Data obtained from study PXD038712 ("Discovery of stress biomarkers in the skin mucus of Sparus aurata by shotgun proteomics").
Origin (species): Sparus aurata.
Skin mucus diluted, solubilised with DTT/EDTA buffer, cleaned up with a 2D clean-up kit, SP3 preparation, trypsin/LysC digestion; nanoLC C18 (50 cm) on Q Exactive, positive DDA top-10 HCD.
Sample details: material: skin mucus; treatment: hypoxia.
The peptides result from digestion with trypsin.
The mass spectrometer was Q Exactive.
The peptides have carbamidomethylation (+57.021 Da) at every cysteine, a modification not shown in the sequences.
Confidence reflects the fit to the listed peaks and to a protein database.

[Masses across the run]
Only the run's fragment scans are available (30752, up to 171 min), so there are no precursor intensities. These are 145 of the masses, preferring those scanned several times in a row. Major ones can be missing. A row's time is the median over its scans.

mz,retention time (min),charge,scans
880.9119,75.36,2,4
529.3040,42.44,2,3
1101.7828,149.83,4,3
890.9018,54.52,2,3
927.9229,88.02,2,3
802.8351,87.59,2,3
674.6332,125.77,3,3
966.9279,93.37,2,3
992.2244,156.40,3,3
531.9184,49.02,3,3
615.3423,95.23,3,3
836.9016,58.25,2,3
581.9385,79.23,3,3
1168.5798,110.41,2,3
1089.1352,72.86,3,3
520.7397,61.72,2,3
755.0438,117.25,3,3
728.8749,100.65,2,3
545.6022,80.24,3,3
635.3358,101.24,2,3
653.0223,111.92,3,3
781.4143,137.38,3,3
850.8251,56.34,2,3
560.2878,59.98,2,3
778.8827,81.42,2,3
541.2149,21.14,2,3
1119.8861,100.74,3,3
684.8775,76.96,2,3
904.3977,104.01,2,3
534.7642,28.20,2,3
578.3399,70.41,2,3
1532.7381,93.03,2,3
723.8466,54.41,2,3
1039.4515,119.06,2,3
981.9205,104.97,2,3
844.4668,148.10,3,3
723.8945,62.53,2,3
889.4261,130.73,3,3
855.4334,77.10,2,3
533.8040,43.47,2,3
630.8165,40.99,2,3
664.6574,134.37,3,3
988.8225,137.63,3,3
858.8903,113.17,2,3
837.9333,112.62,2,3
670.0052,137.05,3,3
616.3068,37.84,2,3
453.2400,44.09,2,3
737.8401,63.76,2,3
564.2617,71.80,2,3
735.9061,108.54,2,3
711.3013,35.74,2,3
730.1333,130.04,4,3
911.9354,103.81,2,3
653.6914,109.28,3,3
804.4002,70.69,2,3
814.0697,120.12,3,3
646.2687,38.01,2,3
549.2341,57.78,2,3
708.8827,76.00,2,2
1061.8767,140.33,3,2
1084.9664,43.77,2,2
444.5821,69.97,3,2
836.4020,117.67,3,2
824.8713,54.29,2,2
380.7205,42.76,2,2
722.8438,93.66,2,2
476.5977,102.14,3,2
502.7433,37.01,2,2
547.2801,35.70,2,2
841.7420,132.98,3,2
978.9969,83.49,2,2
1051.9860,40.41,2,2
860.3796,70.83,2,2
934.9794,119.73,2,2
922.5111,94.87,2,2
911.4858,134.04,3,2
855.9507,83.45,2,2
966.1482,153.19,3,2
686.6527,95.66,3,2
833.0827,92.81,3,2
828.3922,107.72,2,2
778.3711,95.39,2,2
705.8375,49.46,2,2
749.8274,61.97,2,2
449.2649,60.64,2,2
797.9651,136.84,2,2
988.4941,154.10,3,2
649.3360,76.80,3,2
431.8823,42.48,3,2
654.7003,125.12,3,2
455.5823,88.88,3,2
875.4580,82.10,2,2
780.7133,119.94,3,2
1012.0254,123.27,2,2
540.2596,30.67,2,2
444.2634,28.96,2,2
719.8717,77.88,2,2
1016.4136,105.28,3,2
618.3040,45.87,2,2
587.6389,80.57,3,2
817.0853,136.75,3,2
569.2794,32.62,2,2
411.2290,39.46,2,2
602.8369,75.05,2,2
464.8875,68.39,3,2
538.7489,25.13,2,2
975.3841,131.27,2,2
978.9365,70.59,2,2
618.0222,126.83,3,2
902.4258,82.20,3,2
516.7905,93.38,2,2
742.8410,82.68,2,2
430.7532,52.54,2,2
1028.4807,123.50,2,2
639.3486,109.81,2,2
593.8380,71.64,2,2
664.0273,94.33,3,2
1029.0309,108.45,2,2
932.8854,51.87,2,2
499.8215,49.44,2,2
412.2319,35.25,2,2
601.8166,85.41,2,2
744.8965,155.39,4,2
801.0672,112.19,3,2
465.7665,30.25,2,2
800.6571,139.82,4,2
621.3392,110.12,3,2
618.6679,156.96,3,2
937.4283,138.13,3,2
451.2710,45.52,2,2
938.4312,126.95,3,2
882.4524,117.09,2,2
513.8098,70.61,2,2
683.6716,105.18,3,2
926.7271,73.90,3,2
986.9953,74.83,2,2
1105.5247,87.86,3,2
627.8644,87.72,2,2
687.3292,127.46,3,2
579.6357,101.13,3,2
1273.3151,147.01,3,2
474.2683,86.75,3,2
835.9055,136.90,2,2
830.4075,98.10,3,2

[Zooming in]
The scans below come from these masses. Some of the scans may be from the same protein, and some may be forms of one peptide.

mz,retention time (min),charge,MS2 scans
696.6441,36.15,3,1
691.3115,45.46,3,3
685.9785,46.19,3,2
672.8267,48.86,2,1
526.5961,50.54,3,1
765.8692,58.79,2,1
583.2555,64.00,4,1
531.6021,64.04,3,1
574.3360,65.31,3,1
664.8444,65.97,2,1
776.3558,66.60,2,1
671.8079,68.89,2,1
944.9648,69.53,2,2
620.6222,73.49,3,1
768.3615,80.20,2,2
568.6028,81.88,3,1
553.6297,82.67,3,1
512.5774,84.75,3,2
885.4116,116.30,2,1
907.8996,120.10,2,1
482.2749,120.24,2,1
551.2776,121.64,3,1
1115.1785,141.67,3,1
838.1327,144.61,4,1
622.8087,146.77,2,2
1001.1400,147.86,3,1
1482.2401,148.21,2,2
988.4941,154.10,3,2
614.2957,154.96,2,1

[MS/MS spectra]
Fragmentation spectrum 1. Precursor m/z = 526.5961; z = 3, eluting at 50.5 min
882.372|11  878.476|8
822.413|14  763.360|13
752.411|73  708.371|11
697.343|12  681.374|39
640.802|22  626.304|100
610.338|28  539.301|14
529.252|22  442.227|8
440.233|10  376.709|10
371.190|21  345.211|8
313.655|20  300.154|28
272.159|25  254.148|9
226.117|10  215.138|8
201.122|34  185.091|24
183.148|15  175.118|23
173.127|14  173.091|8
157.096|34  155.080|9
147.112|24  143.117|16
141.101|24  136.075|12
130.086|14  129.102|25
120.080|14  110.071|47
Plausible peptides:
- SPLSTESLHPPPCR 0.90
From: Calcium regulated heat stable protein 1 (carhsp1, A0A671XST8)
Matched peaks:
110.071 → imm. H
157.096 → a2
175.118 → y1
185.091 → b2
313.655 → y5²⁺
529.252 → y4
626.304 → y5
640.802 → y11²⁺
697.343 → y12²⁺
763.360 → y6

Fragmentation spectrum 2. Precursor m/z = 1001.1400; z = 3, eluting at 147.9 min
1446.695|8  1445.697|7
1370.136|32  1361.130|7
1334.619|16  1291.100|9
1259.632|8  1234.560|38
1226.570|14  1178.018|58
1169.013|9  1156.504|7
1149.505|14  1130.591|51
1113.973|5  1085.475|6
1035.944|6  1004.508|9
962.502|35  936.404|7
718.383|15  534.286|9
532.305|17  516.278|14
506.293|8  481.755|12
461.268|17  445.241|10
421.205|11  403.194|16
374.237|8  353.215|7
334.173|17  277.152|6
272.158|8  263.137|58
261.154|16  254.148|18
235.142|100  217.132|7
Plausible peptides:
- YVASLLGGAVTEVEEGEEPAPFWASLGGK and a calcium ion in place of two protons (+37.947 Da), position not fixed by the fragments 0.90
From: Scinderin like a (scinla, A0A671V0U3)
Matched peaks:
235.142 → a2
254.148 → int. ASL-H2O
261.154 → y3
263.137 → b2
272.158 → int. ASL
334.173 → b3
374.237 → y4
403.194 → b4-H2O
421.205 → b4
461.268 → y5
481.755 → y9²⁺
506.293 → a5
516.278 → b5-H2O
532.305 → y6
534.286 → b5
718.383 → y7
962.502 → y9
1035.944 → y19²⁺
1085.475 → y20²⁺
1130.591 → y11
1149.505 → y22²⁺
1169.013 → y23-H2O²⁺
1178.018 → y23²⁺
1234.560 → y24²⁺
1259.632 → y12
1291.100 → y25²⁺
1334.619 → y26²⁺
1361.130 → y27-H2O²⁺
1370.136 → y27²⁺
1445.697 → y14
1446.695 → y14+i

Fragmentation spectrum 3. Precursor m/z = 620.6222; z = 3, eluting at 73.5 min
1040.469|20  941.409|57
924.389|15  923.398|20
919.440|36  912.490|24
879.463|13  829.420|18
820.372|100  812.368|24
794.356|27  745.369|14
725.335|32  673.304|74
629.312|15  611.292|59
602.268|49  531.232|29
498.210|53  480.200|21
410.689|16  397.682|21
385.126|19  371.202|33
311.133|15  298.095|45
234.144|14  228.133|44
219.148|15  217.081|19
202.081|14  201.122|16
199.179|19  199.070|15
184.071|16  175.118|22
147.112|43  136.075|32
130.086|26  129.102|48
Plausible peptides:
- HCSIINSEVFAACHSK 0.99
From: VWFD domain-containing protein (A0A671WTC0)
Matched peaks:
129.102 → y1-H2O
130.086 → y1-NH3
147.112 → y1
184.071 → int. NS-H2O
199.070 → int. SE-H2O
201.122 → int. SI
202.081 → int. NS
217.081 → int. SE
228.133 → int. IN
234.144 → y2
298.095 → b2
371.202 → y3
385.126 → b3
397.682 → b7-H2O²⁺
410.689 → y7²⁺
480.200 → b4-H2O
498.210 → b4
531.232 → y4
602.268 → y5
611.292 → b5
673.304 → y6
725.335 → b6
794.356 → b7-H2O
812.368 → b7
820.372 → y7
919.440 → y8
923.398 → b8-H2O
924.389 → b8-NH3
941.409 → b8
1040.469 → b9

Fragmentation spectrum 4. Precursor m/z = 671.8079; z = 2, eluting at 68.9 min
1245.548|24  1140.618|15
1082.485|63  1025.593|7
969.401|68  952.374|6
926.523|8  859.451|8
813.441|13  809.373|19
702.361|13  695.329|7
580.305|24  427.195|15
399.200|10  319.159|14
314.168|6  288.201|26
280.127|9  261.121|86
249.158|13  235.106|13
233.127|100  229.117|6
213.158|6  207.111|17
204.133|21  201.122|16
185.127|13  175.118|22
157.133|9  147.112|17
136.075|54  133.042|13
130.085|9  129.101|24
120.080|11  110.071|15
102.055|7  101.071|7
Plausible peptides:
- PYICNDYEIR 0.99
From: VWFD domain-containing protein (A0A671WTC0)
Matched peaks:
102.055 → imm. E
133.042 → imm. C(cam)
136.075 → imm. Y
175.118 → y1
233.127 → a2
261.121 → b2
288.201 → y2
580.305 → y4
695.329 → y5
809.373 → y6
952.374 → y7-NH3
969.401 → y7
1082.485 → y8
1245.548 → y9

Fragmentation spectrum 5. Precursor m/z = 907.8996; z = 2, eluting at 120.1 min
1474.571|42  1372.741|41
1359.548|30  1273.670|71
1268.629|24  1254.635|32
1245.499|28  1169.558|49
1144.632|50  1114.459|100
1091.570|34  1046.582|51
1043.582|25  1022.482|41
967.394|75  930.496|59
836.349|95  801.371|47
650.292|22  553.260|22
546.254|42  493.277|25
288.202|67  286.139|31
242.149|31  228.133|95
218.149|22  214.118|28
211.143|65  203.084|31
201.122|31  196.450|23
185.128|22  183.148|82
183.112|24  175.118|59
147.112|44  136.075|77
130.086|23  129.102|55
Plausible peptides:
- GAVLDNMFMGESCDIR 0.99
From: Complement component 6, duplicate 2 (LOC115592262, A0A671WTN8)
Matched peaks:
175.118 → y1
228.133 → b3
288.202 → y2
553.260 → b6-NH3
650.292 → y5
836.349 → y7
967.394 → y8
1114.459 → y9
1245.499 → y10
1359.548 → y11
1474.571 → y12
Further peaks fit a co-eluting peptide: MALQVETLTVQLQGER (2+, m/z 908.49): b2 203.084, y8 930.496, y9 1043.582, y10 1144.632, y11 1273.670, y12 1372.741

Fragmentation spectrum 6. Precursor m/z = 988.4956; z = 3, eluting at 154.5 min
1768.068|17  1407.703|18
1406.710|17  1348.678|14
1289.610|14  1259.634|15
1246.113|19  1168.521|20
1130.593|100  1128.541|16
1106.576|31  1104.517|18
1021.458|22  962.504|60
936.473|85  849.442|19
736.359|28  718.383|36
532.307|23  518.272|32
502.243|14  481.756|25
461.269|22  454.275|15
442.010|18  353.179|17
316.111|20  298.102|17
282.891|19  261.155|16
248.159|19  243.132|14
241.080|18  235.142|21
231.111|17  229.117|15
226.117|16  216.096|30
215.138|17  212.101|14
Relative to scan 2, this peptide measures about 37.93 Da lighter. Shared peaks include scan 2's y3, y5, y6, y7, y9, y9²⁺, y11 and y12.
Plausible peptides:
- YVASLLGGAVTEVEEGEEPAPFWASLGGK 0.90
From: Scinderin like a (scinla, A0A671V0U3)
Matched peaks:
235.142 → a2
261.155 → y3
298.102 → int. EEG-H2O
316.111 → int. EEG
461.269 → y5
481.756 → y9²⁺
502.243 → int. APFW
532.307 → y6
718.383 → y7
962.504 → y9
1130.593 → y11
1259.634 → y12

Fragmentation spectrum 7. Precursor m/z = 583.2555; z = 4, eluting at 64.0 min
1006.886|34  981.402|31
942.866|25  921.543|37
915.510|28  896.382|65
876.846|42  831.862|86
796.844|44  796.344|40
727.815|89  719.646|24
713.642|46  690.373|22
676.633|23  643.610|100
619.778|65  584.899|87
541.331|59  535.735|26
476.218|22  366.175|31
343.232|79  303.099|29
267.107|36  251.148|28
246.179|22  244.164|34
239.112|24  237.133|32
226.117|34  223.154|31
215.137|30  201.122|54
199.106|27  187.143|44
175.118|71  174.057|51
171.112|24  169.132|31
Plausible peptides:
- (ac)-MEVHEAHSETRPTEGCFDR 0.99
From: RILP-like protein 2 (rilp, A0A671XL02)
Matched peaks:
174.057 → b1
175.118 → y1
303.099 → b2
366.175 → int. EVH
619.778 → y10²⁺
643.610 → y16³⁺
676.633 → y17³⁺
719.646 → y18³⁺
727.815 → y12²⁺
796.344 → y13²⁺
796.844 → y13²⁺+i
831.862 → y14²⁺
896.382 → y15²⁺
981.402 → y8

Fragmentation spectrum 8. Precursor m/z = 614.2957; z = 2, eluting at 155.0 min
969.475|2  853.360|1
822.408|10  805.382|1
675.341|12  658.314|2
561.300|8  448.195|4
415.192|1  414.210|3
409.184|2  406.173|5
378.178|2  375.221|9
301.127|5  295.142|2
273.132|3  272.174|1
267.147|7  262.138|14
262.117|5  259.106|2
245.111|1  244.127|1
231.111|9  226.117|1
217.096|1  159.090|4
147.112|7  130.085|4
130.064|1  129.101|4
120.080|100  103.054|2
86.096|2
Plausible peptides:
- (pyro)-QFFFNWLDK 0.99
From: Scinderin like a (scinla, A0A671V0U3)
Matched peaks:
86.096 → imm. L/I
120.080 → imm. F
129.101 → y1-H2O
130.085 → y1-NH3
147.112 → y1
159.090 → imm. W
231.111 → a2
244.127 → y2-H2O
245.111 → y2-NH3
259.106 → b2
262.117 → int. FN
262.138 → y2
267.147 → int. FF-CO
273.132 → int. NW-CO
295.142 → int. FF
301.127 → int. NW
375.221 → y3
378.178 → a3
406.173 → b3
409.184 → int. FFN
414.210 → int. NWL
415.192 → int. WLD
448.195 → int. FNW
561.300 → y4
658.314 → y5-NH3
675.341 → y5
805.382 → y6-NH3
822.408 → y6
853.360 → b6
969.475 → y7

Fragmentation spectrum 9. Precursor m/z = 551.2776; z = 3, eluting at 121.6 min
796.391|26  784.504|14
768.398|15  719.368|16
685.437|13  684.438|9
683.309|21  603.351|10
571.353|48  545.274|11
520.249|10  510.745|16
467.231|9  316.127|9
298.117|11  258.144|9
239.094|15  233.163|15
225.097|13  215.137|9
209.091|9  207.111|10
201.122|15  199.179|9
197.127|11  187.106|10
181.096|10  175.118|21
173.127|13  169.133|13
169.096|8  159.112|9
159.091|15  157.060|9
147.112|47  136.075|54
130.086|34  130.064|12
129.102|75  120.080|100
Plausible peptides:
- ERSFYLHSWLGEK 0.99
From: Scinderin like a (scinla, A0A671V0U3)
Matched peaks:
120.080 → imm. F
129.102 → y1-H2O
130.086 → y1-NH3
136.075 → imm. Y
147.112 → y1
159.091 → imm. W
225.097 → int. HS
258.144 → y2-H2O
467.231 → b7²⁺
510.745 → b8²⁺
520.249 → b4
545.274 → precursor-H2O³⁺
683.309 → b5
719.368 → y6
768.398 → a6
796.391 → b6

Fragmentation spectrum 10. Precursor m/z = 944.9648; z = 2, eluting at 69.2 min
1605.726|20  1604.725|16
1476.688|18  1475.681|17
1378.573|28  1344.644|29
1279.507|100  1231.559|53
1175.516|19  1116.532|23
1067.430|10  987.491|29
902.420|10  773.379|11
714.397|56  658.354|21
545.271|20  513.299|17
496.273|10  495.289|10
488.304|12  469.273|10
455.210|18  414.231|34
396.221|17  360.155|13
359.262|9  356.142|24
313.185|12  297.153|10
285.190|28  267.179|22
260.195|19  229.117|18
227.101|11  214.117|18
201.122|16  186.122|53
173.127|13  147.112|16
Plausible peptides:
- GKVEMIDEGSEPEEVIK 0.99
From: Scinderin like a (scinla, A0A671V0U3)
Matched peaks:
147.112 → y1
186.122 → b2
227.101 → int. EP
229.117 → int. VE
260.195 → y2
267.179 → b3-H2O
285.190 → b3
356.142 → int. EPE
359.262 → y3
360.155 → int. VEM
396.221 → b4-H2O
414.231 → b4
455.210 → int. PEEV
488.304 → y4
545.271 → b5
658.354 → b6
714.397 → y6
773.379 → b7
902.420 → b8
987.491 → y9
1116.532 → y10
1175.516 → b11
1231.559 → y11
1344.644 → y12
1475.681 → y13
1476.688 → y13+i
1604.725 → y14
1605.726 → y14+i
Further peaks fit a co-eluting peptide: SIVNVVPDSSEETEEEK (2+, m/z 945.94): b2 201.122, b5 513.299, y9 1067.430, y11 1279.507, y12 1378.573

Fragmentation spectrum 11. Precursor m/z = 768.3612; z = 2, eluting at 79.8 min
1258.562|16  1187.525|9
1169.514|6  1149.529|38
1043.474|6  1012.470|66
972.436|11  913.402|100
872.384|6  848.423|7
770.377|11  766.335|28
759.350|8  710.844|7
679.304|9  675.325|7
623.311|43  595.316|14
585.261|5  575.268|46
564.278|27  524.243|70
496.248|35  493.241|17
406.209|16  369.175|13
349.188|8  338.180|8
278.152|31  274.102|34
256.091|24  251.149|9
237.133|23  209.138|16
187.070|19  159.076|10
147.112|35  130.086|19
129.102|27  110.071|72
Plausible peptides:
- DASLHVFSDASGAMK 0.99
From: a variant or close relative of Scinderin like a (scinla, A0A671V0U3)
Matched peaks:
110.071 → imm. H
129.102 → y1-H2O
130.086 → y1-NH3
147.112 → y1
159.076 → a2
187.070 → b2
209.138 → int. HV-CO
237.133 → int. HV
251.149 → int. LH
256.091 → b3-H2O
274.102 → b3
278.152 → y2
338.180 → int. SLH
349.188 → y3
369.175 → b4-H2O
406.209 → y4
493.241 → y5
496.248 → a5
524.243 → b5
564.278 → y6
575.268 → y11²⁺
585.261 → b12-H2O²⁺
595.316 → a6
623.311 → b6
675.325 → y13²⁺
679.304 → y7
710.844 → y14²⁺
759.350 → precursor-H2O²⁺
766.335 → y8
770.377 → b7
913.402 → y9
972.436 → b9
1012.470 → y10
1043.474 → b10
1149.529 → y11
1169.514 → b12-H2O
1187.525 → b12
1258.562 → b13

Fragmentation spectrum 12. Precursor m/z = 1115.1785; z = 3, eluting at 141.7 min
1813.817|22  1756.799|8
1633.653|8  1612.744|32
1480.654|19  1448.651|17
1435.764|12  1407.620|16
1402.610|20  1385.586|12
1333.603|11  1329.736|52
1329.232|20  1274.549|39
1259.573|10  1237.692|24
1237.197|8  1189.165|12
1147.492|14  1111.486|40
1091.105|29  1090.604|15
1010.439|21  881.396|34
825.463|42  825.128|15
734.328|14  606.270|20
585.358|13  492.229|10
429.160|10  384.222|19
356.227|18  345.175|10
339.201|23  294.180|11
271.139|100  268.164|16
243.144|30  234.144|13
Plausible peptides:
- GAAAIFM(ox)MQLDDHLGGSPIQYTEFQNEESK 0.90
- GAAAIFMM(ox)QLDDHLGGSPIQYTEFQNEESK 0.10
From: Scinderin like a (scinla, A0A671V0U3)
Matched peaks, taking the likeliest candidate:
234.144 → y2
243.144 → a4
271.139 → b4
339.201 → int. PIQ
345.175 → y3-H2O
356.227 → a5
384.222 → b5
492.229 → y4
606.270 → y5
734.328 → y6
881.396 → y7
1010.439 → y8
1111.486 → y9
1259.573 → y22-NH3²⁺
1274.549 → y10
1333.603 → y23²⁺
1385.586 → y11-NH3
1402.610 → y11
1448.651 → y25-CH4SO²⁺
1480.654 → y25²⁺
1612.744 → y13
1756.799 → y15
1813.817 → y16

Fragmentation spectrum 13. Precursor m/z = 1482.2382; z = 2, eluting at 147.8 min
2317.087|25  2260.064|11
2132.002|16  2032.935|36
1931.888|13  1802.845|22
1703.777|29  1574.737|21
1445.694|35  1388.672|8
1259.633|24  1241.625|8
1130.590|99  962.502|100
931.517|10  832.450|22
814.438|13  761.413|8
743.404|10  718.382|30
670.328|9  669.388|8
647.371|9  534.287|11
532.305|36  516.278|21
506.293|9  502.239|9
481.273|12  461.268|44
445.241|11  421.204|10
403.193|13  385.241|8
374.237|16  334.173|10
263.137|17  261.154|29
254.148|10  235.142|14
The same neutral mass as scan 6, in a different charge state, but 7 min earlier. Recurring here: that scan's y3, y5, y6, y7, y9, y11 and y12.
Plausible peptides:
- YVASLLGGAVTEVEEGEEPAPFWASLGGK 0.99
From: Scinderin like a (scinla, A0A671V0U3)
Matched peaks:
235.142 → a2
261.154 → y3
263.137 → b2
334.173 → b3
374.237 → y4
385.241 → int. ASLL
403.193 → b4-H2O
421.204 → b4
461.268 → y5
502.239 → int. APFW
506.293 → a5
516.278 → b5-H2O
532.305 → y6
534.287 → b5
647.371 → b6
670.328 → int. PAPFWA
718.382 → y7
743.404 → b8-H2O
761.413 → b8
814.438 → b9-H2O
832.450 → b9
931.517 → b10
962.502 → y9
1130.590 → y11
1241.625 → y12-H2O
1259.633 → y12
1388.672 → y13
1445.694 → y14
1574.737 → y15
1703.777 → y16
1802.845 → y17
1931.888 → y18
2032.935 → y19
2132.002 → y20
2260.064 → y22
2317.087 → y23

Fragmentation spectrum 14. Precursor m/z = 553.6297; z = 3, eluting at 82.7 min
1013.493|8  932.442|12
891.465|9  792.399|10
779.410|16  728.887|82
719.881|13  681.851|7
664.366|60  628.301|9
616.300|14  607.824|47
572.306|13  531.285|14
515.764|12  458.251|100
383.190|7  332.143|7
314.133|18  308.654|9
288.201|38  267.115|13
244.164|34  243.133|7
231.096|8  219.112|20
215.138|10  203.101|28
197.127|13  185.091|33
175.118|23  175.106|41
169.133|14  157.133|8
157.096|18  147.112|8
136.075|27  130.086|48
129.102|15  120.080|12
Plausible peptides:
- TTELAIDIRDNELR 0.99
From: Scinderin like a (scinla, A0A671V0U3)
Matched peaks:
175.106 → a2
175.118 → y1
185.091 → b2-H2O
203.101 → b2
215.138 → int. EL-CO
231.096 → int. TE
243.133 → int. EL
288.201 → y2
314.133 → b3-H2O
332.143 → b3
458.251 → y7²⁺
515.764 → y8²⁺
531.285 → y4
572.306 → y9²⁺
607.824 → y10²⁺
628.301 → y5-H2O
664.366 → y11²⁺
719.881 → y12-H2O²⁺
728.887 → y12²⁺
779.410 → y13²⁺
1013.493 → y8-NH3

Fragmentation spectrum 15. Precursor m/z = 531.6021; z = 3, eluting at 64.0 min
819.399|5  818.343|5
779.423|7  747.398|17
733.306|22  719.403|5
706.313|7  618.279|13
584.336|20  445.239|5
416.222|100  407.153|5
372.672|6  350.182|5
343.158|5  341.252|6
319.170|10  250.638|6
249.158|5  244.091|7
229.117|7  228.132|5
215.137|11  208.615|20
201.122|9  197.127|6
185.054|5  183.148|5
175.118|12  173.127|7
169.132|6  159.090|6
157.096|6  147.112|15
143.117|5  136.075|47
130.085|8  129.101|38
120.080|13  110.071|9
Plausible peptides:
- KIVQDYLDSDPSGR 0.99
From: Scinderin like a (scinla, A0A671V0U3)
Matched peaks:
136.075 → imm. Y
175.118 → y1
201.122 → int. LD-CO
208.615 → y4²⁺
228.132 → int. VQ
229.117 → int. LD
244.091 → int. QD
319.170 → y3
341.252 → b3
343.158 → int. VQD
407.153 → int. QDY
416.222 → y4
584.336 → b5
618.279 → y6
719.403 → a6
733.306 → y7
747.398 → b6

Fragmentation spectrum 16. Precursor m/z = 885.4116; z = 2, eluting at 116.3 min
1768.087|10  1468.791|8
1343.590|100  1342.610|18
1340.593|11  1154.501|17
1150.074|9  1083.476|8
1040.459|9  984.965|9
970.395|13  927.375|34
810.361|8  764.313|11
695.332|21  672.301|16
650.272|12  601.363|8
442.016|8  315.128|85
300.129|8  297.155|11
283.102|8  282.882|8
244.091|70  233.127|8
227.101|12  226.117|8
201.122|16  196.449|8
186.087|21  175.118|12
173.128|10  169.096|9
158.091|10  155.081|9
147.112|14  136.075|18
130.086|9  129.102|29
Plausible peptides:
- DQAIPYICNDYEIR 0.90
From: VWFD domain-containing protein (A0A671WTC0)
Matched peaks:
136.075 → imm. Y
158.091 → y1-NH3
175.118 → y1
244.091 → b2
315.128 → b3
695.332 → y5
1342.610 → y10

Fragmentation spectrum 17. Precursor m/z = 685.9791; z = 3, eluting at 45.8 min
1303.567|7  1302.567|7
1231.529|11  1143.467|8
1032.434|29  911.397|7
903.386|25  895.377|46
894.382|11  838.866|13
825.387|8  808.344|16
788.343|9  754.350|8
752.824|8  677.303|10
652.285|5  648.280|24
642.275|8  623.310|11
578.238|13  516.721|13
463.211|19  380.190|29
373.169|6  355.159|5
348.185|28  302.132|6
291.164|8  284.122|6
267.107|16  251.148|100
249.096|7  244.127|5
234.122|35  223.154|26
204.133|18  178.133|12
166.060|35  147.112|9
Plausible peptides:
- LHETAAMAAQHSMVDDGSGK 0.99
From: Scinderin like a (scinla, A0A671V0U3)
Matched peaks:
147.112 → y1
204.133 → y2
223.154 → a2
244.127 → int. TAA
249.096 → int. HE-H2O
251.148 → b2
267.107 → int. HE
284.122 → int. ETA-H2O
291.164 → y3
302.132 → int. ETA
348.185 → y4
373.169 → int. ETAA
380.190 → b3
463.211 → y5
516.721 → y10²⁺
578.238 → y6
623.310 → b6
648.280 → y19³⁺
677.303 → y7
752.824 → y15²⁺
754.350 → b7
788.343 → y16²⁺
808.344 → y8
825.387 → b8
838.866 → y17²⁺
894.382 → y18-H2O²⁺
895.377 → y9
903.386 → y18²⁺
1032.434 → y10
1143.467 → y11-NH3
1231.529 → y12
1302.567 → y13
1303.567 → y13+i

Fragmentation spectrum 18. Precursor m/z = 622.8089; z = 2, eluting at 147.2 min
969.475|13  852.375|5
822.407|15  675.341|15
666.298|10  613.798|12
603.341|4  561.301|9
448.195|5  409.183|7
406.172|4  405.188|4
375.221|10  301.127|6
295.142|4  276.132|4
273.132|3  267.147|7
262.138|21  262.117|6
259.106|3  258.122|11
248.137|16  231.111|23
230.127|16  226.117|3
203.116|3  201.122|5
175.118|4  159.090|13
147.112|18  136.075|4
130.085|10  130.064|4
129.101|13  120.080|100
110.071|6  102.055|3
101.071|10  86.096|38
Against scan 8, this peptide measures about 17.03 Da heavier. Shared peaks include that scan's y1, y2, y3, y4, y5, y6 and y7. Shifted by that mass: scan 8's b2 to 276.132.
Plausible peptides:
- QFFFNWLDK 0.99
From: Scinderin like a (scinla, A0A671V0U3)
Matched peaks:
86.096 → imm. L/I
101.071 → a1
120.080 → imm. F
129.101 → y1-H2O
130.085 → y1-NH3
147.112 → y1
159.090 → imm. W
248.137 → a2
258.122 → b2-H2O
259.106 → b2-NH3
262.117 → int. FN
262.138 → y2
267.147 → int. FF-CO
273.132 → int. NW-CO
276.132 → b2
295.142 → int. FF
301.127 → int. NW
375.221 → y3
405.188 → b3-H2O
406.172 → b3-NH3
409.183 → int. FFN
448.195 → int. FNW
561.301 → y4
613.798 → precursor-H2O²⁺
666.298 → b5-H2O
675.341 → y5
822.407 → y6
852.375 → b6-H2O
969.475 → y7

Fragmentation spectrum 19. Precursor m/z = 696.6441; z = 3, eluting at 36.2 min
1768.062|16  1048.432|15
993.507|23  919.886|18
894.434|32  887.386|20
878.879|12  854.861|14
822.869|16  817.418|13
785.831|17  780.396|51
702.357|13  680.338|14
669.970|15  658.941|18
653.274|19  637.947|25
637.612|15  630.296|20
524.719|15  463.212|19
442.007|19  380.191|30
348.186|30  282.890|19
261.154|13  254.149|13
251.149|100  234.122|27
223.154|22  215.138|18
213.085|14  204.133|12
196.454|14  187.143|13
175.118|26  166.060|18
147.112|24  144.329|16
Against scan 17, this peptide measures about 31.99 Da heavier. Shared peaks include scan 17's b2, b3, y1, y2, y4 and y5. Moved by the same mass, divided by the ion's charge: that scan's y17²⁺ to 854.861, y19³⁺ to 658.941.
Plausible peptides:
- LHETAAM(ox)AAQHSM(ox)VDDGSGK 0.90
From: Scinderin like a (scinla, A0A671V0U3)
Matched peaks:
147.112 → y1
204.133 → y2
223.154 → a2
251.149 → b2
348.186 → y4
380.191 → b3
463.212 → y5
524.719 → y10²⁺
658.941 → y19³⁺
822.869 → y17-CH4SO²⁺
854.861 → y17²⁺
1048.432 → y10

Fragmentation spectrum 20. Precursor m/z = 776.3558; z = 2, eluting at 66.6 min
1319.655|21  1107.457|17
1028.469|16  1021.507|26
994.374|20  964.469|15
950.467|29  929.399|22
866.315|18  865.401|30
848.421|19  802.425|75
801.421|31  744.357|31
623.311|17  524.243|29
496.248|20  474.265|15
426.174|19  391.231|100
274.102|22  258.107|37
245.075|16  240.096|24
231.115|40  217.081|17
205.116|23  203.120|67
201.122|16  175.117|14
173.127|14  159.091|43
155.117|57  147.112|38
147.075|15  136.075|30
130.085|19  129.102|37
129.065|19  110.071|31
Compared with scan 11, this peptide measures about 15.99 Da heavier. The peaks in common include scan 11's b3, b5, b6 and y1. Shifted by that mass: scan 11's y9 to 929.399, y10 to 1028.469.
Plausible peptides:
- DASLHVFSDASGAM(ox)K 0.90
From: a variant or close relative of Scinderin like a (scinla, A0A671V0U3)
Matched peaks:
110.071 → imm. H
129.102 → y1-H2O
130.085 → y1-NH3
147.112 → y1
274.102 → b3
496.248 → a5
524.243 → b5
623.311 → b6
744.357 → precursor-CH4SO²⁺
865.401 → y9-CH4SO
929.399 → y9
964.469 → y10-CH4SO
1028.469 → y10

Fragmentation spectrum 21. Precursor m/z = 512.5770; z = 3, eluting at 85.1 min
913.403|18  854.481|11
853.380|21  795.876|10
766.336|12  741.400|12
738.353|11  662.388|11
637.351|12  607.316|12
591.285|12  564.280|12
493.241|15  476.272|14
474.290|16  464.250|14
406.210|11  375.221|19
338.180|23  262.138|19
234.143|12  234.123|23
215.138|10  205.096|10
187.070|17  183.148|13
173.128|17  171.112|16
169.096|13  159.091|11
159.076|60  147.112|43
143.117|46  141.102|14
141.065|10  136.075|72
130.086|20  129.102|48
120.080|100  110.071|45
Same neutral mass as scan 11, in a different charge state, but 5 min later. Shared peaks include that scan's b2, y1, y4, y5, y6, y8 and y9.
Plausible peptides:
- DASLHVFSDASGAMK 0.99
From: a variant or close relative of Scinderin like a (scinla, A0A671V0U3)
Matched peaks:
110.071 → imm. H
120.080 → imm. F
129.102 → y1-H2O
130.086 → y1-NH3
147.112 → y1
159.076 → a2
187.070 → b2
338.180 → int. SLH
406.210 → y4
493.241 → y5
564.280 → y6
766.336 → y8
913.403 → y9

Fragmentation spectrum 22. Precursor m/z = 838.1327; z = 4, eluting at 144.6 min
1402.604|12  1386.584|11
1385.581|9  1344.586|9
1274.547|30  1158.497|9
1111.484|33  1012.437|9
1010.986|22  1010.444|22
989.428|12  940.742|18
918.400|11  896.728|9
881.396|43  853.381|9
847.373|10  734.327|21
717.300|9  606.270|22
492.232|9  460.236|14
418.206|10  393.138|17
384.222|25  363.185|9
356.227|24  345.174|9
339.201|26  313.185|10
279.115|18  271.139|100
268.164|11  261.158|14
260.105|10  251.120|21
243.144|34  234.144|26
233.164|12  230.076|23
Plausible peptides: not identified

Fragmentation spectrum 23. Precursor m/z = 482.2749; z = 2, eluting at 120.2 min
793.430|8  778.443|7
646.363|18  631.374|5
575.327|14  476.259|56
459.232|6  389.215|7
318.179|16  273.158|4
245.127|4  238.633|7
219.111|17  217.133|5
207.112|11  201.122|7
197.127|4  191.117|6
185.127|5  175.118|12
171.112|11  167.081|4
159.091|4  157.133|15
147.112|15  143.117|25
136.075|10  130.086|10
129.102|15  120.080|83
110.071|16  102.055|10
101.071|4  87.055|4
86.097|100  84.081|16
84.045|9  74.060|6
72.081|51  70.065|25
Plausible peptides:
- GLFAVPFGR 0.99
From: E3 ubiquitin-protein ligase (TRIP12, A0A671XKT8)
Matched peaks:
70.065 → imm. P
72.081 → imm. V
86.097 → imm. L/I
120.080 → imm. F
143.117 → a2
171.112 → b2
175.118 → y1
191.117 → int. FA-CO
197.127 → int. VP
217.133 → int. PF-CO
219.111 → int. FA
238.633 → y4²⁺
245.127 → int. PF
318.179 → b3
389.215 → b4
459.232 → y4-NH3
476.259 → y4
575.327 → y5
646.363 → y6
793.430 → y7

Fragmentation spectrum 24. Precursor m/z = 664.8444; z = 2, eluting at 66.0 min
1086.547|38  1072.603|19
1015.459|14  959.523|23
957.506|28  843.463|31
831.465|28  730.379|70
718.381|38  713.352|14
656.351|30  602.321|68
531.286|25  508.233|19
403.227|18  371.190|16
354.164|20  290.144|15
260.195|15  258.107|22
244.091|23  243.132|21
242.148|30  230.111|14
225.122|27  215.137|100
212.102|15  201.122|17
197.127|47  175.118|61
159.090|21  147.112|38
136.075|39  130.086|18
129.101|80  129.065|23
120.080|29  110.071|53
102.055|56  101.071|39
Plausible peptides:
- EIENLQAQLDR 0.99
From: RILP-like protein 2 (rilp, A0A671XL02)
Matched peaks:
101.071 → imm. Q
102.055 → a1
175.118 → y1
215.137 → a2
225.122 → b2-H2O
242.148 → int. LQ
243.132 → b2
244.091 → int. EN
290.144 → y2
354.164 → b3-H2O
403.227 → y3
531.286 → y4
602.321 → y5
713.352 → y6-NH3
730.379 → y6
843.463 → y7
957.506 → y8
1086.547 → y9

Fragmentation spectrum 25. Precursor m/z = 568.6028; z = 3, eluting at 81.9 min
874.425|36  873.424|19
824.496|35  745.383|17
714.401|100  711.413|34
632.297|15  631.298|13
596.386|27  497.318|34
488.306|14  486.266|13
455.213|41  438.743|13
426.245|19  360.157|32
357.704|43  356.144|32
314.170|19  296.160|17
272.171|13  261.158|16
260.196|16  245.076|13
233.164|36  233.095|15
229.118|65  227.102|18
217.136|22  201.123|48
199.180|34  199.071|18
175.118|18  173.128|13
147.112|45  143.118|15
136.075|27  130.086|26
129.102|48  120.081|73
Compared with scan 10, this peptide measures about 185.13 Da lighter. Shared peaks include that scan's y1, y2, y4 and y6.
Plausible peptides:
- VEMIDEGSEPEEVIK 0.90
From: Scinderin like a (scinla, A0A671V0U3)
Matched peaks:
129.102 → y1-H2O
130.086 → y1-NH3
147.112 → y1
201.123 → a2
229.118 → b2
260.196 → y2
356.144 → int. EPE
357.704 → y6²⁺
360.157 → b3
455.213 → int. PEEV
488.306 → y4
714.401 → y6

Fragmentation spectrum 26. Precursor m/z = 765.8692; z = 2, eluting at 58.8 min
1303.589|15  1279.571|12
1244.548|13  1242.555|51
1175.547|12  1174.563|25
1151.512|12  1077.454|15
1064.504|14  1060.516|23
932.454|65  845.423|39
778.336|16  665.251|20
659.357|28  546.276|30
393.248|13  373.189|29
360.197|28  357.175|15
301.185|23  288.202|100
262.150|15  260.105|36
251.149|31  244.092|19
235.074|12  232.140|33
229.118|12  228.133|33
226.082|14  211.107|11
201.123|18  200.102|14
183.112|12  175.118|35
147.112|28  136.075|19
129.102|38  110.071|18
Plausible peptides:
- INENQSGELWQGR 0.99
From: Scaffold protein ILK (ILK, A0A671YLS7)
Matched peaks:
175.118 → y1
211.107 → b2-NH3
228.133 → b2
232.140 → y2
357.175 → b3
360.197 → y3
546.276 → y4
659.357 → y5
845.423 → y7
932.454 → y8
1060.516 → y9
1174.563 → y10
1303.589 → y11

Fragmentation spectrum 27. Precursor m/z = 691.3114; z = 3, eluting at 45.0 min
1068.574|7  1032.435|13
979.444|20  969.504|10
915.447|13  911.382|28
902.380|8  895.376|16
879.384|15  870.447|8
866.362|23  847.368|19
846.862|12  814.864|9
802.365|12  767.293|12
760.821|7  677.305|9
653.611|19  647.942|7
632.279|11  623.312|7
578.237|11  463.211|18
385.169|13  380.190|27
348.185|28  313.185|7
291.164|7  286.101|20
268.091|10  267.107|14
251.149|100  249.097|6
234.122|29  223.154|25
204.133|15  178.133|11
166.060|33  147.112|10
Relative to scan 19, the neutral mass is about 16.00 Da lighter. Recurring here: that scan's b2, b3, y1, y2, y4 and y5. Moved by the same mass, divided by the ion's charge: scan 19's y10 to 1032.435, y17²⁺ to 846.862, y19³⁺ to 653.611.
Plausible peptides:
- LHETAAM(ox)AAQHSMVDDGSGK 0.99
From: Scinderin like a (scinla, A0A671V0U3)
Matched peaks:
147.112 → y1
204.133 → y2
223.154 → a2
249.097 → int. HE-H2O
251.149 → b2
267.107 → int. HE
291.164 → y3
348.185 → y4
380.190 → b3
463.211 → y5
578.237 → y6
623.312 → b6
653.611 → y19³⁺
677.305 → y7
760.821 → y15²⁺
814.864 → y17-CH4SO²⁺
846.862 → y17²⁺
847.368 → y17²⁺+i
879.384 → y18-CH4SO²⁺
895.376 → y9
902.380 → y18-H2O²⁺
911.382 → y18²⁺
1032.435 → y10

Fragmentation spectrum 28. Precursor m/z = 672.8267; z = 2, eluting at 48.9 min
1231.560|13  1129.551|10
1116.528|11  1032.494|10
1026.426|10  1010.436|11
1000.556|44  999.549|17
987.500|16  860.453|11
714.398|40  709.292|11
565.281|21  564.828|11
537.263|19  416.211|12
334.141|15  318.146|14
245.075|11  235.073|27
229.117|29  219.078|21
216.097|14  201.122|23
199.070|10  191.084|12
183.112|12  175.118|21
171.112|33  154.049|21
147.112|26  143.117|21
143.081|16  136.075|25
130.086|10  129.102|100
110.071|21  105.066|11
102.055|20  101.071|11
Compared with scan 10, this peptide measures about 544.28 Da lighter. Shared peaks include scan 10's y1, y6, y9, y10 and y11.
Plausible peptides:
- IDEGSEPEEVIK 0.90
From: Scinderin like a (scinla, A0A671V0U3)
Matched peaks:
102.055 → imm. E
129.102 → y1-H2O
130.086 → y1-NH3
147.112 → y1
201.122 → a2
229.117 → b2
714.398 → y6
987.500 → y9
1116.528 → y10
1231.560 → y11

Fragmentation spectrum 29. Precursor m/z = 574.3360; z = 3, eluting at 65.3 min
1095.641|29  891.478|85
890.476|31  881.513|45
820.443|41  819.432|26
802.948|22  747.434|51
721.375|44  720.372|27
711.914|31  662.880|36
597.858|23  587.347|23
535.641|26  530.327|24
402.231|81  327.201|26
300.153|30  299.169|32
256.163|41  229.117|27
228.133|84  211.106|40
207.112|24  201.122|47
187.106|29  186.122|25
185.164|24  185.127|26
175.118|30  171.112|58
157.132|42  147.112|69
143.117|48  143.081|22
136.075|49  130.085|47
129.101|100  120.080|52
Plausible peptides:
- VQAVEVTITHLKPGTK 0.99
From: Calcium regulated heat stable protein 1 (carhsp1, A0A671XST8)
Matched peaks:
129.101 → y1-H2O
130.085 → y1-NH3
147.112 → y1
211.106 → b2-NH3
228.133 → b2
299.169 → b3
300.153 → int. AVE
402.231 → y4
530.327 → y5
597.858 → y11²⁺
711.914 → y13²⁺
747.434 → y14²⁺
802.948 → y15-NH3²⁺
881.513 → y8
1095.641 → y10
Further peaks fit a co-eluting peptide: AAIAVLEETTK (2+, m/z 573.32): b2 143.081, b3 256.163, b4 327.201, y6 720.372, y8 890.476

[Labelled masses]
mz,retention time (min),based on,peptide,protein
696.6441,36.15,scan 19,LHETAAM(ox)AAQHSM(ox)VDDGSGK,scinla
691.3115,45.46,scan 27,LHETAAM(ox)AAQHSMVDDGSGK,scinla
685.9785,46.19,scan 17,LHETAAMAAQHSMVDDGSGK,scinla
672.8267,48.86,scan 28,IDEGSEPEEVIK,scinla
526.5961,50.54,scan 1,SPLSTESLHPPPCR,carhsp1
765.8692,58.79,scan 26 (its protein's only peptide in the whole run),INENQSGELWQGR,ILK (rests on one peptide)
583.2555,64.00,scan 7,(ac)-MEVHEAHSETRPTEGCFDR,rilp
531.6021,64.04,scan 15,KIVQDYLDSDPSGR,scinla
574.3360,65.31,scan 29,VQAVEVTITHLKPGTK,carhsp1
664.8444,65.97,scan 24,EIENLQAQLDR,rilp
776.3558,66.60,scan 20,DASLHVFSDASGAM(ox)K,a variant or close relative of scinla
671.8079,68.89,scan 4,PYICNDYEIR,VWFD domain-containing protein (A0A671WTC0)
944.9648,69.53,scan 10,GKVEMIDEGSEPEEVIK,scinla
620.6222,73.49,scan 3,HCSIINSEVFAACHSK,VWFD domain-containing protein (A0A671WTC0)
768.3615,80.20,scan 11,DASLHVFSDASGAMK,a variant or close relative of scinla
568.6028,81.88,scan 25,VEMIDEGSEPEEVIK,scinla
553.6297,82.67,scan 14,TTELAIDIRDNELR,scinla
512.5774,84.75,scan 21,DASLHVFSDASGAMK,a variant or close relative of scinla
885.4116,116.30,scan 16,DQAIPYICNDYEIR,VWFD domain-containing protein (A0A671WTC0)
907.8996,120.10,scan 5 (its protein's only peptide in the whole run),GAVLDNMFMGESCDIR,"Complement component 6, duplicate 2 (A0A671WTN8) (rests on one peptide)"
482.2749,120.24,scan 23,GLFAVPFGR,TRIP12
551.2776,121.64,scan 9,ERSFYLHSWLGEK,scinla
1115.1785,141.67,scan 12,GAAAIFM(ox)MQLDDHLGGSPIQYTEFQNEESK (site uncertain),scinla
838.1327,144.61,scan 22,unknown,-
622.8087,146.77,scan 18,QFFFNWLDK,scinla
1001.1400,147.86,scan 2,"YVASLLGGAVTEVEEGEEPAPFWASLGGK, carrying a calcium ion in place of two protons (+37.947 Da) at an undetermined site",scinla
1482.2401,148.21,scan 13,YVASLLGGAVTEVEEGEEPAPFWASLGGK,scinla
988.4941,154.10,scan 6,YVASLLGGAVTEVEEGEEPAPFWASLGGK,scinla
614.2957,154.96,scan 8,(pyro)-QFFFNWLDK,scinla

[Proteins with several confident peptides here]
- Scans 1 and 29: 2 peptides of Calcium regulated heat stable protein 1 (carhsp1, A0A671XST8). These scans cover residues 27-40 and 136-151 of its 162 residues.
- Scans 2, 6, 8, 9, 10, 11, 12, 13, 14, 15, 17, 18, 19, 20, 21, 25, 27 and 28: 11 peptides of Scinderin like a (scinla, A0A671V0U3) or of its close relatives.
- Scans 3, 4 and 16: 3 peptides of VWFD domain-containing protein (A0A671WTC0). These scans cover residues 1013-1028 and 1303-1316 of its 1322 residues.
- Scans 7 and 24: 2 peptides of RILP-like protein 2 (rilp, A0A671XL02). These scans cover residues 1-19 and 241-251 of its 430 residues.